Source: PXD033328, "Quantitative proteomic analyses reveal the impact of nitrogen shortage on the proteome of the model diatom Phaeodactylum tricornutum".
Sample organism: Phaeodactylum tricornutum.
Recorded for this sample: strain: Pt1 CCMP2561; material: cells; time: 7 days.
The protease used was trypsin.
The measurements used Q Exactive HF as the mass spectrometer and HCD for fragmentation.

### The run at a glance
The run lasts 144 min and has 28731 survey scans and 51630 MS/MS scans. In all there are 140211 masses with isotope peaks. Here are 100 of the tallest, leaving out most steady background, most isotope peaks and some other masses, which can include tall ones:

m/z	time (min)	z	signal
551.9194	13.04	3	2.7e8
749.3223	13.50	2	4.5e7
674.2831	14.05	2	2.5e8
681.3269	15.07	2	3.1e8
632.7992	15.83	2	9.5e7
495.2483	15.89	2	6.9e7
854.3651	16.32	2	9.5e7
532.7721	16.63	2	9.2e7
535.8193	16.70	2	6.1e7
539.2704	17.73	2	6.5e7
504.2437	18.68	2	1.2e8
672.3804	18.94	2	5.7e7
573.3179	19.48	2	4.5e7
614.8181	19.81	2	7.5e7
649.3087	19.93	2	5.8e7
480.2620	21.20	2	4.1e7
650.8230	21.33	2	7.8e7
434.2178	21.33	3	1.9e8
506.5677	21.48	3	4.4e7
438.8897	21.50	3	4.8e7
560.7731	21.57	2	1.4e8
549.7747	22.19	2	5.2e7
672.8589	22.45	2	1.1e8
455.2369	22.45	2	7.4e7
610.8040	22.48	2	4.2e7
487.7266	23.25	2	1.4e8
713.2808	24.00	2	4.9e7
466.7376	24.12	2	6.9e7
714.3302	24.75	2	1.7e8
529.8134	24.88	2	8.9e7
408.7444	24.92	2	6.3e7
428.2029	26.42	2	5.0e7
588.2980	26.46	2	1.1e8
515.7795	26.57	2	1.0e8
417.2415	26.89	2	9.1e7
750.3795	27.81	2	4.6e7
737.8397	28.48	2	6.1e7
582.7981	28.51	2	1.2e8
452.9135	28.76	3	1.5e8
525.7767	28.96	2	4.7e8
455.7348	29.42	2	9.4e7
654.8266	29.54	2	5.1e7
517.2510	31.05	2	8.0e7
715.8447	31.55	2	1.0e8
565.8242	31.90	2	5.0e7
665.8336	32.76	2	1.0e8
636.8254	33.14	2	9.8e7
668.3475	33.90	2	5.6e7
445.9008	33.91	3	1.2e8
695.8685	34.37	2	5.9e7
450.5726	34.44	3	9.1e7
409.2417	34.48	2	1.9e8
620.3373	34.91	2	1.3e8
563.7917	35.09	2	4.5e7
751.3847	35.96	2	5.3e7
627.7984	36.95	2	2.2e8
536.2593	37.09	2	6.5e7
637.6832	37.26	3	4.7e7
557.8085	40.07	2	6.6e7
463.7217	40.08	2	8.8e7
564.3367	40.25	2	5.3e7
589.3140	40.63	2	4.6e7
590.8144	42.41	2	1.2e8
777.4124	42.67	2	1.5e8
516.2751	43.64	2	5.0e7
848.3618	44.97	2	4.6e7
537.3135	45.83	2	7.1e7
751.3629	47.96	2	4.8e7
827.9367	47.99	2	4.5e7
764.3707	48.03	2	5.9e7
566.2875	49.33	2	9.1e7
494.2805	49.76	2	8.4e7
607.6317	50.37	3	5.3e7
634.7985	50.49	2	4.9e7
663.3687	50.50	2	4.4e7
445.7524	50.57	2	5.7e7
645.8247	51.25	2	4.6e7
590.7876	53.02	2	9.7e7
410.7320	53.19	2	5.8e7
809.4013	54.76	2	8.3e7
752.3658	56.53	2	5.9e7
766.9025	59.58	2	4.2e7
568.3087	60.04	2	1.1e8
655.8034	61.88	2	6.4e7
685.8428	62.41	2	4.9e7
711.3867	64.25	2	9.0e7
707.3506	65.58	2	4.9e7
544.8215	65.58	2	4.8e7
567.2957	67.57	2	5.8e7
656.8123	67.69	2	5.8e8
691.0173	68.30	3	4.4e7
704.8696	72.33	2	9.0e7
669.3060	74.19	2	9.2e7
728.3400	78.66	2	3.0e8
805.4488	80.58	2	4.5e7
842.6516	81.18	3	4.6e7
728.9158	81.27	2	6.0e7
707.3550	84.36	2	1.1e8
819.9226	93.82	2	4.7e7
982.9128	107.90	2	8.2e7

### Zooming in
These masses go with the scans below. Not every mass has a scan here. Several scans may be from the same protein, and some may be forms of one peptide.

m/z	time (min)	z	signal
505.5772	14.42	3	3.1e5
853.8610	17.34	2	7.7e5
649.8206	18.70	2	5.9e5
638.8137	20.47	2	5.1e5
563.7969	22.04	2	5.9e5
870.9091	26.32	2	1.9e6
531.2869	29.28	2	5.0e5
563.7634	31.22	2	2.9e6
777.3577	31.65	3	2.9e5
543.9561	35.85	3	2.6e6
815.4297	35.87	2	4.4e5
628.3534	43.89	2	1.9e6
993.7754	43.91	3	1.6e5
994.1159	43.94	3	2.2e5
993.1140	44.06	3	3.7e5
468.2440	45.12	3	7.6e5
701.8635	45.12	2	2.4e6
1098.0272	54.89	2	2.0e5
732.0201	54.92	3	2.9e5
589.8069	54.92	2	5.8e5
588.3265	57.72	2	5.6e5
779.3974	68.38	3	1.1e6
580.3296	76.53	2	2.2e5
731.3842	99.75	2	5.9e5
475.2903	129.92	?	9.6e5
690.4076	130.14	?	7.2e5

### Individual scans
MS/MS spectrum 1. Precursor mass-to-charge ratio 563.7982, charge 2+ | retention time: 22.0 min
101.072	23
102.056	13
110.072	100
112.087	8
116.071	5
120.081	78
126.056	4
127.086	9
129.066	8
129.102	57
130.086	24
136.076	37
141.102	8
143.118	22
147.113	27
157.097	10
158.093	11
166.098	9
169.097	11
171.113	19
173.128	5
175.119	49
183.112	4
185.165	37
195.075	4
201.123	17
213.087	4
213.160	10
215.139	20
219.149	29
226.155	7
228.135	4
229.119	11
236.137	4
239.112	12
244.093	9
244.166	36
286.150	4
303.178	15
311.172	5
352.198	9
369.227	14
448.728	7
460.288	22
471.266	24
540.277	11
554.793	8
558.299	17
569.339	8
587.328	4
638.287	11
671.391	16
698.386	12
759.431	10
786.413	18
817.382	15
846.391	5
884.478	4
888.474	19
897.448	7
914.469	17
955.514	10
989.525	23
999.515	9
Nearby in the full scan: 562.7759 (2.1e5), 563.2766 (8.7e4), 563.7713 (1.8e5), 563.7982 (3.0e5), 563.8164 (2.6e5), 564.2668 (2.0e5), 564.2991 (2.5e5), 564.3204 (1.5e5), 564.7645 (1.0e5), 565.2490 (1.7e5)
What each peak is: 102.056 imm(E), 110.072 imm(H), 112.087 imm(R-NH3), 158.093 y1-NH3, 175.119 y1, 239.112 b2, 460.288 y4, 554.793 prec-H2O++, 759.431 y7, 888.474 y8, 989.525 y9
Ranked matches:
1. HTEALDAITR (98%)
From: phosphoenolpyruvate carboxylase (ptpepc1, F1SXA1)

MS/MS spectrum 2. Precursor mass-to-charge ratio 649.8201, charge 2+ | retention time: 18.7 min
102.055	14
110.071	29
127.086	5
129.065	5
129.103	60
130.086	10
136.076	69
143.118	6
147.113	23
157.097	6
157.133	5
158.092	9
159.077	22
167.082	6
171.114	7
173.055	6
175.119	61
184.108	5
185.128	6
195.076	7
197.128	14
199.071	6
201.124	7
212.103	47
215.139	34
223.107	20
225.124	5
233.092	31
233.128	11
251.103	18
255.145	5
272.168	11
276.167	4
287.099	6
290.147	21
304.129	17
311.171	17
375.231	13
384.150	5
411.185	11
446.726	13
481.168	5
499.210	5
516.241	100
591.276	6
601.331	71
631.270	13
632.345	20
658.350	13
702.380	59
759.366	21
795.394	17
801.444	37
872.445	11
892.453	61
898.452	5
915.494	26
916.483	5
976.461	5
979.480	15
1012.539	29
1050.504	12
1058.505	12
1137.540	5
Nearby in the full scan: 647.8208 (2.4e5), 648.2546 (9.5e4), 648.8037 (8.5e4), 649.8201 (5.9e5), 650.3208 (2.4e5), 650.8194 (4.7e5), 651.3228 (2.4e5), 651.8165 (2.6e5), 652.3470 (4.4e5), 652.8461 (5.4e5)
What each peak is: 102.055 imm(E), 158.092 y1-NH3, 173.055 b2, 175.119 y1, 276.167 y2, 287.099 b3, 311.171 internal-PNV, 375.231 y3, 384.150 b4, 481.168 b5-NH3, 601.331 y5, 702.380 y6, 801.444 y7, 898.452 y8-NH3, 915.494 y8, 1012.539 y9
Ranked matches:
1. DGNPNVTPEVTR (99%)
From: phosphoenolpyruvate carboxylase (ptpepc1, F1SXA1)

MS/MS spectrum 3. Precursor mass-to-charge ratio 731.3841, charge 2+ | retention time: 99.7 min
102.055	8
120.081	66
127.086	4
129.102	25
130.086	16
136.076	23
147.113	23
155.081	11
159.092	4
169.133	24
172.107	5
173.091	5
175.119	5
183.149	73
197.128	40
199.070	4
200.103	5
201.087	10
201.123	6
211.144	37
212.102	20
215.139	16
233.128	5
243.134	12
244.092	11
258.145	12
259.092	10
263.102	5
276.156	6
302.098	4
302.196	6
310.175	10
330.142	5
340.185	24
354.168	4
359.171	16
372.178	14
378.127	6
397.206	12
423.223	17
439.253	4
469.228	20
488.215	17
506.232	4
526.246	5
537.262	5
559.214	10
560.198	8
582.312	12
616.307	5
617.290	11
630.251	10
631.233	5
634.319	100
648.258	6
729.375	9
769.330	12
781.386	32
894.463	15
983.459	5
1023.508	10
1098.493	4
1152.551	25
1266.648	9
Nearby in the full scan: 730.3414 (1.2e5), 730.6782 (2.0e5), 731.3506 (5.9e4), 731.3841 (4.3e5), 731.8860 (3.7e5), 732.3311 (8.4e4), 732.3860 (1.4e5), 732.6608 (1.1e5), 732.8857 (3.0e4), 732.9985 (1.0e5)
What each peak is: 102.055 imm(E), 120.081 imm(F), 129.102 y1-H2O, 130.086 y1-NH3, 147.113 y1, 169.133 a2, 183.149 internal-PL-CO, 197.128 b2, 211.144 internal-PL, 212.102 internal-PN, 215.139 internal-LE-CO, 243.134 internal-LE, 258.145 y2-H2O, 259.092 internal-EE, 276.156 y2, 340.185 internal-PLE, 354.168 internal-LEE-H2O, 359.171 internal-FPN, 372.178 internal-LEE, 423.223 y3, 439.253 b4, 469.228 internal-PLEE, 488.215 internal-PNFE, 537.262 y4, 582.312 internal-PLEEL, 616.307 y5-H2O, 617.290 y5-NH3, 634.319 y5, 729.375 internal-PLEELF, 781.386 y6, 894.463 y7, 1023.508 y8, 1152.551 y9
Ranked matches:
1. VPLEELFPNFEK (99%)
From: Uncharacterized protein (PHATRDRAFT_48420, B7G727)

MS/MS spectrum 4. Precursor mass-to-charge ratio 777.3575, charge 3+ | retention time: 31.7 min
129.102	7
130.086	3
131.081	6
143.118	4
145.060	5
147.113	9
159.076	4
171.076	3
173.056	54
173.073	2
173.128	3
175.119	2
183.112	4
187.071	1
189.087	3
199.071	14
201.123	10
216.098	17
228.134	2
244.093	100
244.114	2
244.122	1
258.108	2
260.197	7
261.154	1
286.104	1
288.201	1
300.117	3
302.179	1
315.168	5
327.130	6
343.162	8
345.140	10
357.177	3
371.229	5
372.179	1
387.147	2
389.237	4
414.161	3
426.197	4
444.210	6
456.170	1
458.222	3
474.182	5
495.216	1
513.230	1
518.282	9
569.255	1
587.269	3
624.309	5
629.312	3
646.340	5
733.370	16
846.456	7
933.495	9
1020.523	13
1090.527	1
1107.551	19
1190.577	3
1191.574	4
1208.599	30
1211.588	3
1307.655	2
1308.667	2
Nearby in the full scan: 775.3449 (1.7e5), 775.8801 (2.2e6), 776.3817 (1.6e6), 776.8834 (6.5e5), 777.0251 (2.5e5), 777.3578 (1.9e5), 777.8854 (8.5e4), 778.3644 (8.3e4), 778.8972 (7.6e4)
What each peak is: 129.102 y1-H2O, 130.086 y1-NH3, 131.081 y2++, 147.113 y1, 159.076 b2, 216.098 b3, 261.154 y2, 327.130 b4-H2O, 345.140 b4, 456.170 b5-H2O, 474.182 b5, 569.255 b6-H2O, 587.269 b6, 624.309 y5
Ranked matches:
1. SAGEELQM(+15.99)ISEDKDGVPHENK with an M+1 precursor (90%)
From: Uncharacterized protein (PHATRDRAFT_48420, B7G727)

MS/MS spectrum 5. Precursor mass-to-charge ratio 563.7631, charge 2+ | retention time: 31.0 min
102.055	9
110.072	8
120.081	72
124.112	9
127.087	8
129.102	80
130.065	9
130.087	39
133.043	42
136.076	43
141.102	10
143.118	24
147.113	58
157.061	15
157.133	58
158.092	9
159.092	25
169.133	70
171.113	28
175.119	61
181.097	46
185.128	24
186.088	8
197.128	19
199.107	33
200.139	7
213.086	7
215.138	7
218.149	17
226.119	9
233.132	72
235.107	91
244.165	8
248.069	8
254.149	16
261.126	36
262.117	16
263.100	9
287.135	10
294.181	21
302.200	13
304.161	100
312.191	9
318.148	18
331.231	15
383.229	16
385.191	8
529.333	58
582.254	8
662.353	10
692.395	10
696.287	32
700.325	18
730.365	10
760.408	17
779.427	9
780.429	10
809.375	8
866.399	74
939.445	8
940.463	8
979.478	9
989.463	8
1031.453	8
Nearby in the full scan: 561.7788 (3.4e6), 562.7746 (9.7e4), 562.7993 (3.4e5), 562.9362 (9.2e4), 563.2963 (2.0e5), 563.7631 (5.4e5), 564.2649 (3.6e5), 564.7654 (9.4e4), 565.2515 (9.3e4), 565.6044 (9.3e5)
What each peak is: 102.055 imm(E), 136.076 imm(Y), 158.092 y1-NH3, 175.119 y1, 197.128 b2-CH4SO, 233.132 a2, 254.149 b3-CH4SO, 261.126 b2, 287.135 y2-NH3, 304.161 y2, 318.148 b3, 582.254 y4, 696.287 y5, 809.375 y6, 866.399 y7, 979.478 y8
Ranked matches:
1. M(+15.99)LGINYDER (99%)
From: Prohibitin (PHATRDRAFT_12799, B7G0J8)

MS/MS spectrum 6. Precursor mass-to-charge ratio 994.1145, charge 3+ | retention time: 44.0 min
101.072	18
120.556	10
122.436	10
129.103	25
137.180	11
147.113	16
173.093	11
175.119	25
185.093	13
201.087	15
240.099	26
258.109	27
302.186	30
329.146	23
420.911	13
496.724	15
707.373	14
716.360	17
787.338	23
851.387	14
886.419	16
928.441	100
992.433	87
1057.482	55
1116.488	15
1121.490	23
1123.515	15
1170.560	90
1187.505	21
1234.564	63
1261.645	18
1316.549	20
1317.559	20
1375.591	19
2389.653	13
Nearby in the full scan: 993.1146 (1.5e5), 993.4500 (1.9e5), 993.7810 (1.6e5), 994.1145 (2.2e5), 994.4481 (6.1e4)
What each peak is: 101.072 imm(Q), 175.119 y1, 329.146 internal-DNV, 496.724 y8++, 716.360 y6-CH4SO, 787.338 b14++, 886.419 b8, 928.441 y8-CH4SO, 992.433 y8, 1057.482 y9-CH4SO, 1116.488 b10, 1121.490 y9, 1170.560 y10-CH4SO, 1187.505 b11, 1234.564 y10, 1316.549 b12, 1317.559 b12 isotope
Ranked matches:
1. KIDSNDNVDDAEQEAVIEPDEM(+15.99)VTER with an M+3 precursor (90%)
From: Uncharacterized protein (PHATRDRAFT_48420, B7G727)

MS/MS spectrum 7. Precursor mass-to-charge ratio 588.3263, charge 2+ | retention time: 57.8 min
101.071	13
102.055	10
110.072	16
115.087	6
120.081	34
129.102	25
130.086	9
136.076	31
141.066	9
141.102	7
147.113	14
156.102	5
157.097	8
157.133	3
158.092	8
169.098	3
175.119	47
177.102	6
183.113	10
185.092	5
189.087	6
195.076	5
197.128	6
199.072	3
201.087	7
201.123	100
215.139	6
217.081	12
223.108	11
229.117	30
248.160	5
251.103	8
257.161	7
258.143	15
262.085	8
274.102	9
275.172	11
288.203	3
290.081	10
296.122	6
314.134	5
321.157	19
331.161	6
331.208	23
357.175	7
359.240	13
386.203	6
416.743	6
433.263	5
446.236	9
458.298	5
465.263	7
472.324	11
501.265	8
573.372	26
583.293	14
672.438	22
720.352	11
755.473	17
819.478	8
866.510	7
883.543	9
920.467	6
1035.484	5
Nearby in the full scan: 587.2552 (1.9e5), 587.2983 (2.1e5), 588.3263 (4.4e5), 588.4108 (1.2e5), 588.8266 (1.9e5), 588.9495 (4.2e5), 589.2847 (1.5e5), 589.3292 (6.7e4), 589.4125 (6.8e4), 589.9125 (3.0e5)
What each peak is: 101.071 imm(Q), 158.092 y1-NH3, 175.119 y1, 201.123 a2, 229.117 b2, 288.203 y2, 357.175 b3, 359.240 y3, 465.263 y8-H2O++, 472.324 y4, 573.372 y5, 672.438 y6, 755.473 y7-CH4SO, 819.478 y7
Ranked matches:
1. DLQM(+15.99)VTIAIR (99%)
From: Prohibitin (PHATRDRAFT_12799, B7G0J8)

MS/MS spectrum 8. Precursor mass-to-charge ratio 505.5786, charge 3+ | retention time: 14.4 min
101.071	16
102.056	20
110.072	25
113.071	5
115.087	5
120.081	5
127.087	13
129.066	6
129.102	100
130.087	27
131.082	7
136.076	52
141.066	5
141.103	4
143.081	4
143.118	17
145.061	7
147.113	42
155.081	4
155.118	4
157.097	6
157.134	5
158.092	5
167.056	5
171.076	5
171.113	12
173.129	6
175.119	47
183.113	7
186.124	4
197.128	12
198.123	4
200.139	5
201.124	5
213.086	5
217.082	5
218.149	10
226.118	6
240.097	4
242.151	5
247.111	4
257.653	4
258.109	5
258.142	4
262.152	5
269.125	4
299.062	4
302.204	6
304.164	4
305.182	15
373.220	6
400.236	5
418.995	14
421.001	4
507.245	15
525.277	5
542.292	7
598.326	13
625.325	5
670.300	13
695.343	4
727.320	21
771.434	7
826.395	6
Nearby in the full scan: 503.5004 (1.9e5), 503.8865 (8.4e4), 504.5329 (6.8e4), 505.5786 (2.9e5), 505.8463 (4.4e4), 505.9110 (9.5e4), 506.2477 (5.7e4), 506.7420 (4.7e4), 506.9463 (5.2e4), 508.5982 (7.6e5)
What each peak is: 101.071 imm(Q), 102.056 imm(E), 129.102 y1-H2O, 130.087 y1-NH3, 136.076 imm(Y), 147.113 y1, 186.124 b2, 200.139 y2-H2O, 201.124 y2-NH3, 218.149 y2, 305.182 y3, 507.245 y5, 542.292 b5, 625.325 b6-CH4SO, 670.300 y6, 727.320 y7, 826.395 y8
Ranked matches:
1. GKQEVM(+15.99)VGYSDSAK (99%)
From: phosphoenolpyruvate carboxylase (ptpepc1, F1SXA1)

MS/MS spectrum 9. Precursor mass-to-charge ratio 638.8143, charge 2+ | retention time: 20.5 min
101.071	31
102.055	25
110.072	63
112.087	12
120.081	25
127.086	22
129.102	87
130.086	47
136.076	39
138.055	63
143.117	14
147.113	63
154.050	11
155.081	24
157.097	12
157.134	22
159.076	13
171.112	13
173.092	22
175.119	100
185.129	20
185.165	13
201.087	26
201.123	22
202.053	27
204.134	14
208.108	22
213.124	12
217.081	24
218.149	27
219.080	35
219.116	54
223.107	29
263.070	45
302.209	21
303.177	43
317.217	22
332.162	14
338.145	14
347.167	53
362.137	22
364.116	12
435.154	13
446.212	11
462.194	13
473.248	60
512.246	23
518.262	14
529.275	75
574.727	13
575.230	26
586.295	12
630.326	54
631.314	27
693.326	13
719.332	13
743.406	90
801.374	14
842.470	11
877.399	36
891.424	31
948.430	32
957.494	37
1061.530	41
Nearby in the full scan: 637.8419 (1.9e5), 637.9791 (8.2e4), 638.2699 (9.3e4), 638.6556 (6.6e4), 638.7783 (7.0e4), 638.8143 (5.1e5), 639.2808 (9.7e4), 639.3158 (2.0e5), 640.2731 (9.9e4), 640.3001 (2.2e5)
What each peak is: 101.071 imm(Q), 102.055 imm(E), 112.087 imm(R-NH3), 155.081 b2-H2O, 173.092 b2, 175.119 y1, 303.177 y2, 362.137 internal-M(+15.99)DV, 364.116 internal-TM(+15.99)D, 435.154 b4, 512.246 y4-NH3, 529.275 y4, 630.326 y5, 743.406 y6, 842.470 y7, 957.494 y8
Ranked matches:
1. ATM(+15.99)DVLTPEQR (99%)
From: BZIP transcription factor (ptbZIP8, F8WL64)

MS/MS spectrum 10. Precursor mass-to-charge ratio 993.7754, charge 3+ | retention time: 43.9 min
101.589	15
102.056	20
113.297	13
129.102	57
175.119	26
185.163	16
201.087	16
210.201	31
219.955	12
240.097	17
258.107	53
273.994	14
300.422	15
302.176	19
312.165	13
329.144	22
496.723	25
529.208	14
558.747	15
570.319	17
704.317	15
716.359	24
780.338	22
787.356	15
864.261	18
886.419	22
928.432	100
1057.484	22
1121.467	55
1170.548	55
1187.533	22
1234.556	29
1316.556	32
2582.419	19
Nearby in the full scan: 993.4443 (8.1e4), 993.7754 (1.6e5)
What each peak is: 102.056 imm(E), 175.119 y1, 329.144 internal-DNV, 496.723 y8++, 558.747 b10++, 716.359 y6-CH4SO, 787.356 b7, 886.419 b8, 928.432 y8-CH4SO, 1057.484 y9-CH4SO, 1121.467 y9, 1187.533 b11, 1234.556 y10, 1316.556 b12
Ranked matches:
1. KIDSNDNVDDAEQEAVIEPDEM(+15.99)VTER with an M+2 precursor (60%)
2. KIDSNDNVDDAEQ(+0.98)EAVIEPDEM(+15.99)VTER with an M+1 precursor (30%)
From: Uncharacterized protein (PHATRDRAFT_48420, B7G727)

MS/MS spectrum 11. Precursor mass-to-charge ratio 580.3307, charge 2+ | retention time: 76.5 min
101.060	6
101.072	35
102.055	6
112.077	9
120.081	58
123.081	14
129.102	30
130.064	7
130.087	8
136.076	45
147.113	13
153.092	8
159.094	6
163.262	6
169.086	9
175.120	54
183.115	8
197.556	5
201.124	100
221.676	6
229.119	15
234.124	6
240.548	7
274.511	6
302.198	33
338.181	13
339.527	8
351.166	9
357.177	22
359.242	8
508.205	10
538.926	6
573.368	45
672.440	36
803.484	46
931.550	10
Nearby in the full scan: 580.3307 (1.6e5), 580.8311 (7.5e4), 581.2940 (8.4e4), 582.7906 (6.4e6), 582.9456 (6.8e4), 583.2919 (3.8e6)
Against scan 7, this peptide measures about 15.99 Da lighter. Recurring here: scan 7's b2, b3, y1, y3, y5 and y6. Moved by the same mass: scan 7's y7 to 803.484.
What each peak is: 101.072 imm(Q), 175.120 y1, 201.124 a2, 229.119 b2, 357.177 b3, 359.242 y3, 573.368 y5, 672.440 y6, 803.484 y7, 931.550 y8
Ranked matches:
1. DLQMVTIAIR (99%)
From: Prohibitin (PHATRDRAFT_12799, B7G0J8)

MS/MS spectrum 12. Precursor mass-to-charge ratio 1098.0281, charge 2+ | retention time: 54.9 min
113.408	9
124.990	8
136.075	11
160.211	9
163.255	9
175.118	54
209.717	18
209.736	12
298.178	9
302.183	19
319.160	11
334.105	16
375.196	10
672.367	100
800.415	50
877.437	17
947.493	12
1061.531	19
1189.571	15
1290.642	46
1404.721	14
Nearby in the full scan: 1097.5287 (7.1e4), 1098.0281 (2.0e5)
What each peak is: 175.118 y1, 334.105 internal-GEM(+15.99), 375.196 y3, 672.367 y6, 800.415 y8, 947.493 y9, 1061.531 y10, 1290.642 y12
Ranked matches:
1. VTEQGEM(+15.99)ITQNFGAPSIAER with an M+1 precursor (90%)
From: phosphoenolpyruvate carboxylase (ptpepc1, F1SXA1)

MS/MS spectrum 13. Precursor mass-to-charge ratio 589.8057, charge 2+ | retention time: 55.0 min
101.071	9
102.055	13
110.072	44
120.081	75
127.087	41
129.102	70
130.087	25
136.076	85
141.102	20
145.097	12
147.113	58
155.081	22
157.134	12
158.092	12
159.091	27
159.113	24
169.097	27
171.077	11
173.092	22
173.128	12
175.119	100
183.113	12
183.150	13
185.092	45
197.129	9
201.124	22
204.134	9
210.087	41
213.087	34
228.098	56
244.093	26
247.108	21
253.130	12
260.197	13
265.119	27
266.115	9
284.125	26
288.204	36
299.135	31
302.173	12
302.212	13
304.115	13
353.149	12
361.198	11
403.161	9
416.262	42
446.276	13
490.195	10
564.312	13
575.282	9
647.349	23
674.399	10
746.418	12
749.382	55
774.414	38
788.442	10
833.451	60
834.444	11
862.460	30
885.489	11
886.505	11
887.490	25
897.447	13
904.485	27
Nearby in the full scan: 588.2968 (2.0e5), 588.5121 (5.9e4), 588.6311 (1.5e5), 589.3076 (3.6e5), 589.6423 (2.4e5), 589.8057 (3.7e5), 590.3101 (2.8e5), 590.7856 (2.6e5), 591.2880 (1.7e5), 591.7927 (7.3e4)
What each peak is: 129.102 y1-H2O, 130.087 y1-NH3, 147.113 y1, 159.091 imm(W), 228.098 b3-H2O, 260.197 y2, 299.135 b4-H2O, 446.276 y3, 749.382 y6, 862.460 y7
Ranked matches:
1. GSTAISTDWIK (99%)
From: Uncharacterized protein (PHATRDRAFT_48420, B7G727)

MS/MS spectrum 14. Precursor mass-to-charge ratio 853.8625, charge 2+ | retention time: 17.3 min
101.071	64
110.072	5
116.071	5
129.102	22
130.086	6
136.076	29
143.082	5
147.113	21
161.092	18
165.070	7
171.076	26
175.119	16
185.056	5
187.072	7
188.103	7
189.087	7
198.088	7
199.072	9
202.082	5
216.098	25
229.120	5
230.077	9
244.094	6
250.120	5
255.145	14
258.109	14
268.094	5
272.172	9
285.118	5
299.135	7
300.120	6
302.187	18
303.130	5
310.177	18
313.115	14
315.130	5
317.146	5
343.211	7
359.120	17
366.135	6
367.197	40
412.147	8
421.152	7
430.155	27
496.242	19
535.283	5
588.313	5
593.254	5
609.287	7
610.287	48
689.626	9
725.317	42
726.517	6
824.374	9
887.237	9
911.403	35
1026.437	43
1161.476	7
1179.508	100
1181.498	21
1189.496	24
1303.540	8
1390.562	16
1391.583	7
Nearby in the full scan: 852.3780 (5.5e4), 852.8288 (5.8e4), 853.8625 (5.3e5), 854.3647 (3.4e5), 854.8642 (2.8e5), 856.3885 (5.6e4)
What each peak is: 101.071 imm(Q), 129.102 y1-H2O, 130.086 y1-NH3, 136.076 imm(Y), 147.113 y1, 161.092 a2, 171.076 b2-H2O, 187.072 internal-EG, 188.103 internal-SQ-CO, 189.087 b2, 198.088 internal-SQ-H2O, 202.082 internal-SN, 216.098 internal-SQ, 230.077 internal-DN, 244.094 internal-NE, 285.118 internal-SQS-H2O, 299.135 b3-H2O, 300.120 b3-NH3, 303.130 internal-SQS, 310.177 y2, 317.146 b3, 359.120 internal-DNE, 367.197 y3, 496.242 y4, 593.254 y5-NH3, 610.287 y5, 725.317 y6, 824.374 y7, 911.403 y8, 1026.437 y9, 1189.496 y10, 1303.540 y11, 1390.562 y12
Ranked matches:
1. TSQSNYDSVDNEGYK (99%)
From: Uncharacterized protein (PHATRDRAFT_48420, B7G727)

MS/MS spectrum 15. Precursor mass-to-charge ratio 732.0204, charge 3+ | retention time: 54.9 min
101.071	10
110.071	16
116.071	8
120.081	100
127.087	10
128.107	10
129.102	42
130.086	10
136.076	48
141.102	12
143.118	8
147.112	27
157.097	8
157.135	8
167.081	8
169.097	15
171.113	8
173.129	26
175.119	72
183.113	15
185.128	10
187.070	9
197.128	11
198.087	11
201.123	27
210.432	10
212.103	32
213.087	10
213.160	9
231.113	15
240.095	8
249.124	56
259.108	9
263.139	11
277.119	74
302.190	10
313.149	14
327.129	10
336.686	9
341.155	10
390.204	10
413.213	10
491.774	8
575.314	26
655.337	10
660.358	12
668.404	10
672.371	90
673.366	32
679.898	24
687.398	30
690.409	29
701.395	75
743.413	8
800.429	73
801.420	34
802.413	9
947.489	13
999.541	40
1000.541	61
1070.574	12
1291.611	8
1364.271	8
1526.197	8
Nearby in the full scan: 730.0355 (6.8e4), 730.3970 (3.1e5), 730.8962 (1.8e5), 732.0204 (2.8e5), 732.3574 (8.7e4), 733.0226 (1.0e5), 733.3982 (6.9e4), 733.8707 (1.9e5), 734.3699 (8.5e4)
What each peak is: 101.071 imm(Q), 120.081 imm(F), 173.129 a2, 175.119 y1, 183.113 b2-H2O, 201.123 b2, 313.149 internal-GAPS, 336.686 y6++, 575.314 y5, 655.337 y6-NH3, 672.371 y6, 743.413 y7, 800.429 y8, 947.489 y9
Ranked matches:
1. VTEQGEM(+15.99)ITQNFGAPSIAER (90%)
From: phosphoenolpyruvate carboxylase (ptpepc1, F1SXA1)

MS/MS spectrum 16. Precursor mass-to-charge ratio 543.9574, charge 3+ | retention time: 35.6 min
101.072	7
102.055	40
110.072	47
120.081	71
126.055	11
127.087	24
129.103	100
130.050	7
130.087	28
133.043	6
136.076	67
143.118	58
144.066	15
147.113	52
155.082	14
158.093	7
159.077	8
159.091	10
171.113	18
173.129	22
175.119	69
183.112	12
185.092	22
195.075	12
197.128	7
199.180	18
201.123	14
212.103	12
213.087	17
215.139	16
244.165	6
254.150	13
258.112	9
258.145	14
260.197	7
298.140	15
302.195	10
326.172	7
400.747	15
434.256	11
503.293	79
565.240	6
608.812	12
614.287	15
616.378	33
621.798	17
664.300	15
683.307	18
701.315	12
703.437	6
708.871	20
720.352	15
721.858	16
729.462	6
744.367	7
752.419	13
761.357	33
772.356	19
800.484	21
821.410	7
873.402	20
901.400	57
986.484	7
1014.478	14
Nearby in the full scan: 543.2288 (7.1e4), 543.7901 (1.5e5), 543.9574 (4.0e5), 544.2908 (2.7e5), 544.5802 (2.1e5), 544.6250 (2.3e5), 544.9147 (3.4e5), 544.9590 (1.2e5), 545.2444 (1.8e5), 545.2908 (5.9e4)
What each peak is: 102.055 imm(E), 158.093 y1-NH3, 175.119 y1, 503.293 y5, 614.287 b6, 616.378 y6, 683.307 b7-H2O, 701.315 b7, 729.462 y7, 744.367 a8, 772.356 b8, 873.402 a9, 901.400 b9, 986.484 a10, 1014.478 b10
Ranked matches:
1. ARGEAESAELIGTAVR (90%)
From: Prohibitin (PHATRDRAFT_12799, B7G0J8)

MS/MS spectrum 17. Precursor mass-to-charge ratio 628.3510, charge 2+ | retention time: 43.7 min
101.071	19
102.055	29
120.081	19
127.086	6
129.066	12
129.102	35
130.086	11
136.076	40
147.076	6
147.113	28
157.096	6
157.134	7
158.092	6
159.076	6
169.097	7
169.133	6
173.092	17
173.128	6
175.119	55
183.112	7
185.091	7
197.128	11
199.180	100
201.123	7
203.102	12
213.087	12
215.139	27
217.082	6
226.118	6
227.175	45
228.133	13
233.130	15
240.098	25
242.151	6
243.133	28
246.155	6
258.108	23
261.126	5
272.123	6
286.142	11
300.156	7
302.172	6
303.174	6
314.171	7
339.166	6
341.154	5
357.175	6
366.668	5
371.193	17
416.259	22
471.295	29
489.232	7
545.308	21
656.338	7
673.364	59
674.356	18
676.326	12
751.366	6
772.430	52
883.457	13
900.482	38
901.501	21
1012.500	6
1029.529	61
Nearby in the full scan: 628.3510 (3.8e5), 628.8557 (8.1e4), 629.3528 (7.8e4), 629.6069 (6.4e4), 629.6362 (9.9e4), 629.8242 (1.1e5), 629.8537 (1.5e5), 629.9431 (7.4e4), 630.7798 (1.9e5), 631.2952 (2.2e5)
What each peak is: 101.071 imm(Q), 102.055 imm(E), 158.092 y1-NH3, 175.119 y1, 199.180 a2, 215.139 internal-LE-CO, 227.175 b2, 228.133 internal-QV, 240.098 internal-EQ-H2O, 242.151 internal-LQ, 243.133 internal-LE, 258.108 internal-EQ, 303.174 y2, 339.166 internal-EQV-H2O, 357.175 internal-EQV, 371.193 internal-LEQ, 416.259 y3, 545.308 y4, 656.338 y5-NH3, 673.364 y5, 772.430 y6, 883.457 y7-NH3, 900.482 y7, 1012.500 y8-NH3, 1029.529 y8
Ranked matches:
1. LLEQVQELQR (99%)
From: Uncharacterized protein (PHATRDRAFT_48420, B7G727)

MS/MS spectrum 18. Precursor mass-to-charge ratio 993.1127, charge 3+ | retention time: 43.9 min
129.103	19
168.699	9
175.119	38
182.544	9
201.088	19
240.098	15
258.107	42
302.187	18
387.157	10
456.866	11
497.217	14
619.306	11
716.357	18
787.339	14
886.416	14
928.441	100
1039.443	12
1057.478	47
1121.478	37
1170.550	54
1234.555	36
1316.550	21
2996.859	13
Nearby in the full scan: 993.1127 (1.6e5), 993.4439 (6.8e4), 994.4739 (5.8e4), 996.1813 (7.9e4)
What each peak is: 175.119 y1, 716.357 y6-CH4SO, 787.339 b14++, 886.416 b8, 1057.478 y9-CH4SO, 1121.478 y9, 1234.555 y10, 1316.550 b12
Ranked matches:
1. KIDSNDNVDDAEQEAVIEPDEM(+15.99)VTER (60%)
From: Uncharacterized protein (PHATRDRAFT_48420, B7G727), if the peptide is right

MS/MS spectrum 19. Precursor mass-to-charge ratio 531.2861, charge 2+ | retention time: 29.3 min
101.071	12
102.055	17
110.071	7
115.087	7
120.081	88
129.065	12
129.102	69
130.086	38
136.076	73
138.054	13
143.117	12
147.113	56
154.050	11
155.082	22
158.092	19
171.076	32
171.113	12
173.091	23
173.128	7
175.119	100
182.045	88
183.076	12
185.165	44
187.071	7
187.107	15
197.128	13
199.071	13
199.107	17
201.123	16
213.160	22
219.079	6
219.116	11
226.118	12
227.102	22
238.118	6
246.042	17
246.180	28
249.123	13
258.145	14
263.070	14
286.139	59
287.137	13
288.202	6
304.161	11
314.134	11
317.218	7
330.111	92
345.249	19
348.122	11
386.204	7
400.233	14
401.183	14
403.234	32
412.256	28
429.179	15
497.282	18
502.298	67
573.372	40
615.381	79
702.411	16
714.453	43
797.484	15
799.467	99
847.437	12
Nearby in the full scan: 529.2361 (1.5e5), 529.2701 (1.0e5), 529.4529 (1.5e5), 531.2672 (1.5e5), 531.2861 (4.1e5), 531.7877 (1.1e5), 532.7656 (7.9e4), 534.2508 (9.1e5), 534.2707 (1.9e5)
What each peak is: 102.055 a1, 158.092 y1-NH3, 173.091 a2, 175.119 y1, 183.076 b2-H2O, 287.137 y2-NH3, 304.161 y2, 330.111 b3-H2O, 348.122 b3, 386.204 y3-NH3, 403.234 y3, 429.179 b4-H2O, 502.298 y4, 615.381 y5, 714.453 y6, 797.484 y7-CH4SO
Ranked matches:
1. EAM(+15.99)VLVVER (99%)
From: Uncharacterized protein (PHATRDRAFT_48420, B7G727)

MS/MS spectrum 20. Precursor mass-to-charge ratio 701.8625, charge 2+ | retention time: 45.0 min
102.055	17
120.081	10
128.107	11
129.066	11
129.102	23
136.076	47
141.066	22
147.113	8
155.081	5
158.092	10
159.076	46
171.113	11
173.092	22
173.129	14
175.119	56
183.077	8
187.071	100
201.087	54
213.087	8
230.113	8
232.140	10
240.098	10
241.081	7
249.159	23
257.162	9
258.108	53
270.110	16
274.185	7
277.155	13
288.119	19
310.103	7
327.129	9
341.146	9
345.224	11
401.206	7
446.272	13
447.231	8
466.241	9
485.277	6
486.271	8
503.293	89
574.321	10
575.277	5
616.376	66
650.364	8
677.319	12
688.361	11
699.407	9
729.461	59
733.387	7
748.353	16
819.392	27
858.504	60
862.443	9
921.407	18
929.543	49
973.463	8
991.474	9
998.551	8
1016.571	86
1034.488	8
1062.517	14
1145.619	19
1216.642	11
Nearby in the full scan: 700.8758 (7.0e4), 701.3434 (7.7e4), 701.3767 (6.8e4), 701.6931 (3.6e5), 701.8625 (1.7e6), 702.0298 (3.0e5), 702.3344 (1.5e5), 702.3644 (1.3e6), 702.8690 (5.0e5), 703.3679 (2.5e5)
Compared with scan 16, this peptide measures about 227.14 Da lighter. Shared peaks include that scan's y1, y5, y6 and y7.
What each peak is: 102.055 imm(E), 155.081 internal-TA-H2O, 158.092 y1-NH3, 159.076 a2, 171.113 internal-IG, 173.092 internal-TA, 175.119 y1, 183.077 internal-EA-H2O, 187.071 b2, 201.087 internal-EA, 230.113 a3, 240.098 b3-H2O, 257.162 y2-NH3, 258.108 b3, 270.110 internal-AES-H2O, 274.185 y2, 288.119 internal-AES, 345.224 y3, 401.206 internal-SAEL, 446.272 y4, 485.277 y5-H2O, 486.271 y5-NH3, 503.293 y5, 616.376 y6, 729.461 y7, 858.504 y8, 929.543 y9, 1016.571 y10, 1145.619 y11, 1216.642 y12
Ranked matches:
1. GEAESAELIGTAVR (99%)
From: Prohibitin (PHATRDRAFT_12799, B7G0J8)

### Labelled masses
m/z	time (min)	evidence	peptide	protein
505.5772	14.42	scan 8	GKQEVM(+15.99)VGYSDSAK	ptpepc1
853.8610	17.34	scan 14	TSQSNYDSVDNEGYK	Uncharacterized protein (B7G727)
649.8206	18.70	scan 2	DGNPNVTPEVTR	ptpepc1
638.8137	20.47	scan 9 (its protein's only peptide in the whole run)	ATM(+15.99)DVLTPEQR	ptbZIP8 (rests on one peptide)
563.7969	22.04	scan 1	HTEALDAITR	ptpepc1
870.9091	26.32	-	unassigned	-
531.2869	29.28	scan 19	EAM(+15.99)VLVVER	Uncharacterized protein (B7G727)
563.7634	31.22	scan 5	M(+15.99)LGINYDER	Prohibitin (B7G0J8)
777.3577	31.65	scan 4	SAGEELQM(+15.99)ISEDKDGVPHENK with an M+1 precursor	Uncharacterized protein (B7G727)
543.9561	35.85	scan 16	ARGEAESAELIGTAVR	Prohibitin (B7G0J8)
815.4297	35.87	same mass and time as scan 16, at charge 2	ARGEAESAELIGTAVR	Prohibitin (B7G0J8)
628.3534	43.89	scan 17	LLEQVQELQR	Uncharacterized protein (B7G727)
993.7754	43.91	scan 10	KIDSNDNVDDAEQEAVIEPDEM(+15.99)VTER with an M+2 precursor (uncertain)	Uncharacterized protein (B7G727)
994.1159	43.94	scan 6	KIDSNDNVDDAEQEAVIEPDEM(+15.99)VTER with an M+3 precursor	Uncharacterized protein (B7G727)
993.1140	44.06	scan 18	KIDSNDNVDDAEQEAVIEPDEM(+15.99)VTER (uncertain)	Uncharacterized protein (B7G727), if the peptide is right
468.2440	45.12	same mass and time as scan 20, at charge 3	GEAESAELIGTAVR	Prohibitin (B7G0J8)
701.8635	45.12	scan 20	GEAESAELIGTAVR	Prohibitin (B7G0J8)
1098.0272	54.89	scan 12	VTEQGEM(+15.99)ITQNFGAPSIAER with an M+1 precursor	ptpepc1
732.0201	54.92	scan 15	VTEQGEM(+15.99)ITQNFGAPSIAER	ptpepc1
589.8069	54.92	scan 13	GSTAISTDWIK	Uncharacterized protein (B7G727)
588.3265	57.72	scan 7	DLQM(+15.99)VTIAIR	Prohibitin (B7G0J8)
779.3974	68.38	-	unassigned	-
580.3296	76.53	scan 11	DLQMVTIAIR	Prohibitin (B7G0J8)
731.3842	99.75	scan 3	VPLEELFPNFEK	Uncharacterized protein (B7G727)
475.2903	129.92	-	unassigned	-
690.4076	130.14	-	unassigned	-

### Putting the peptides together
- Scans 1, 2, 8, 12 and 15: 4 peptides of phosphoenolpyruvate carboxylase (ptpepc1, F1SXA1). These scans cover residues 336-347, 505-514, 644-657 and 722-741 of its 1003 residues.
- Scans 3, 4, 6, 10, 13, 14, 17 and 19: 7 peptides of Uncharacterized protein (PHATRDRAFT_48420, B7G727). These scans cover residues 85-99, 127-147, 155-166, 206-216, 282-307, 369-378 and 449-457 of its 505 residues. Scan 18 may belong here too.
- Scans 5, 7, 11, 16 and 20: 4 peptides of Prohibitin (PHATRDRAFT_12799, B7G0J8). These scans cover residues 60-69, 85-93 and 190-205 of its 244 residues.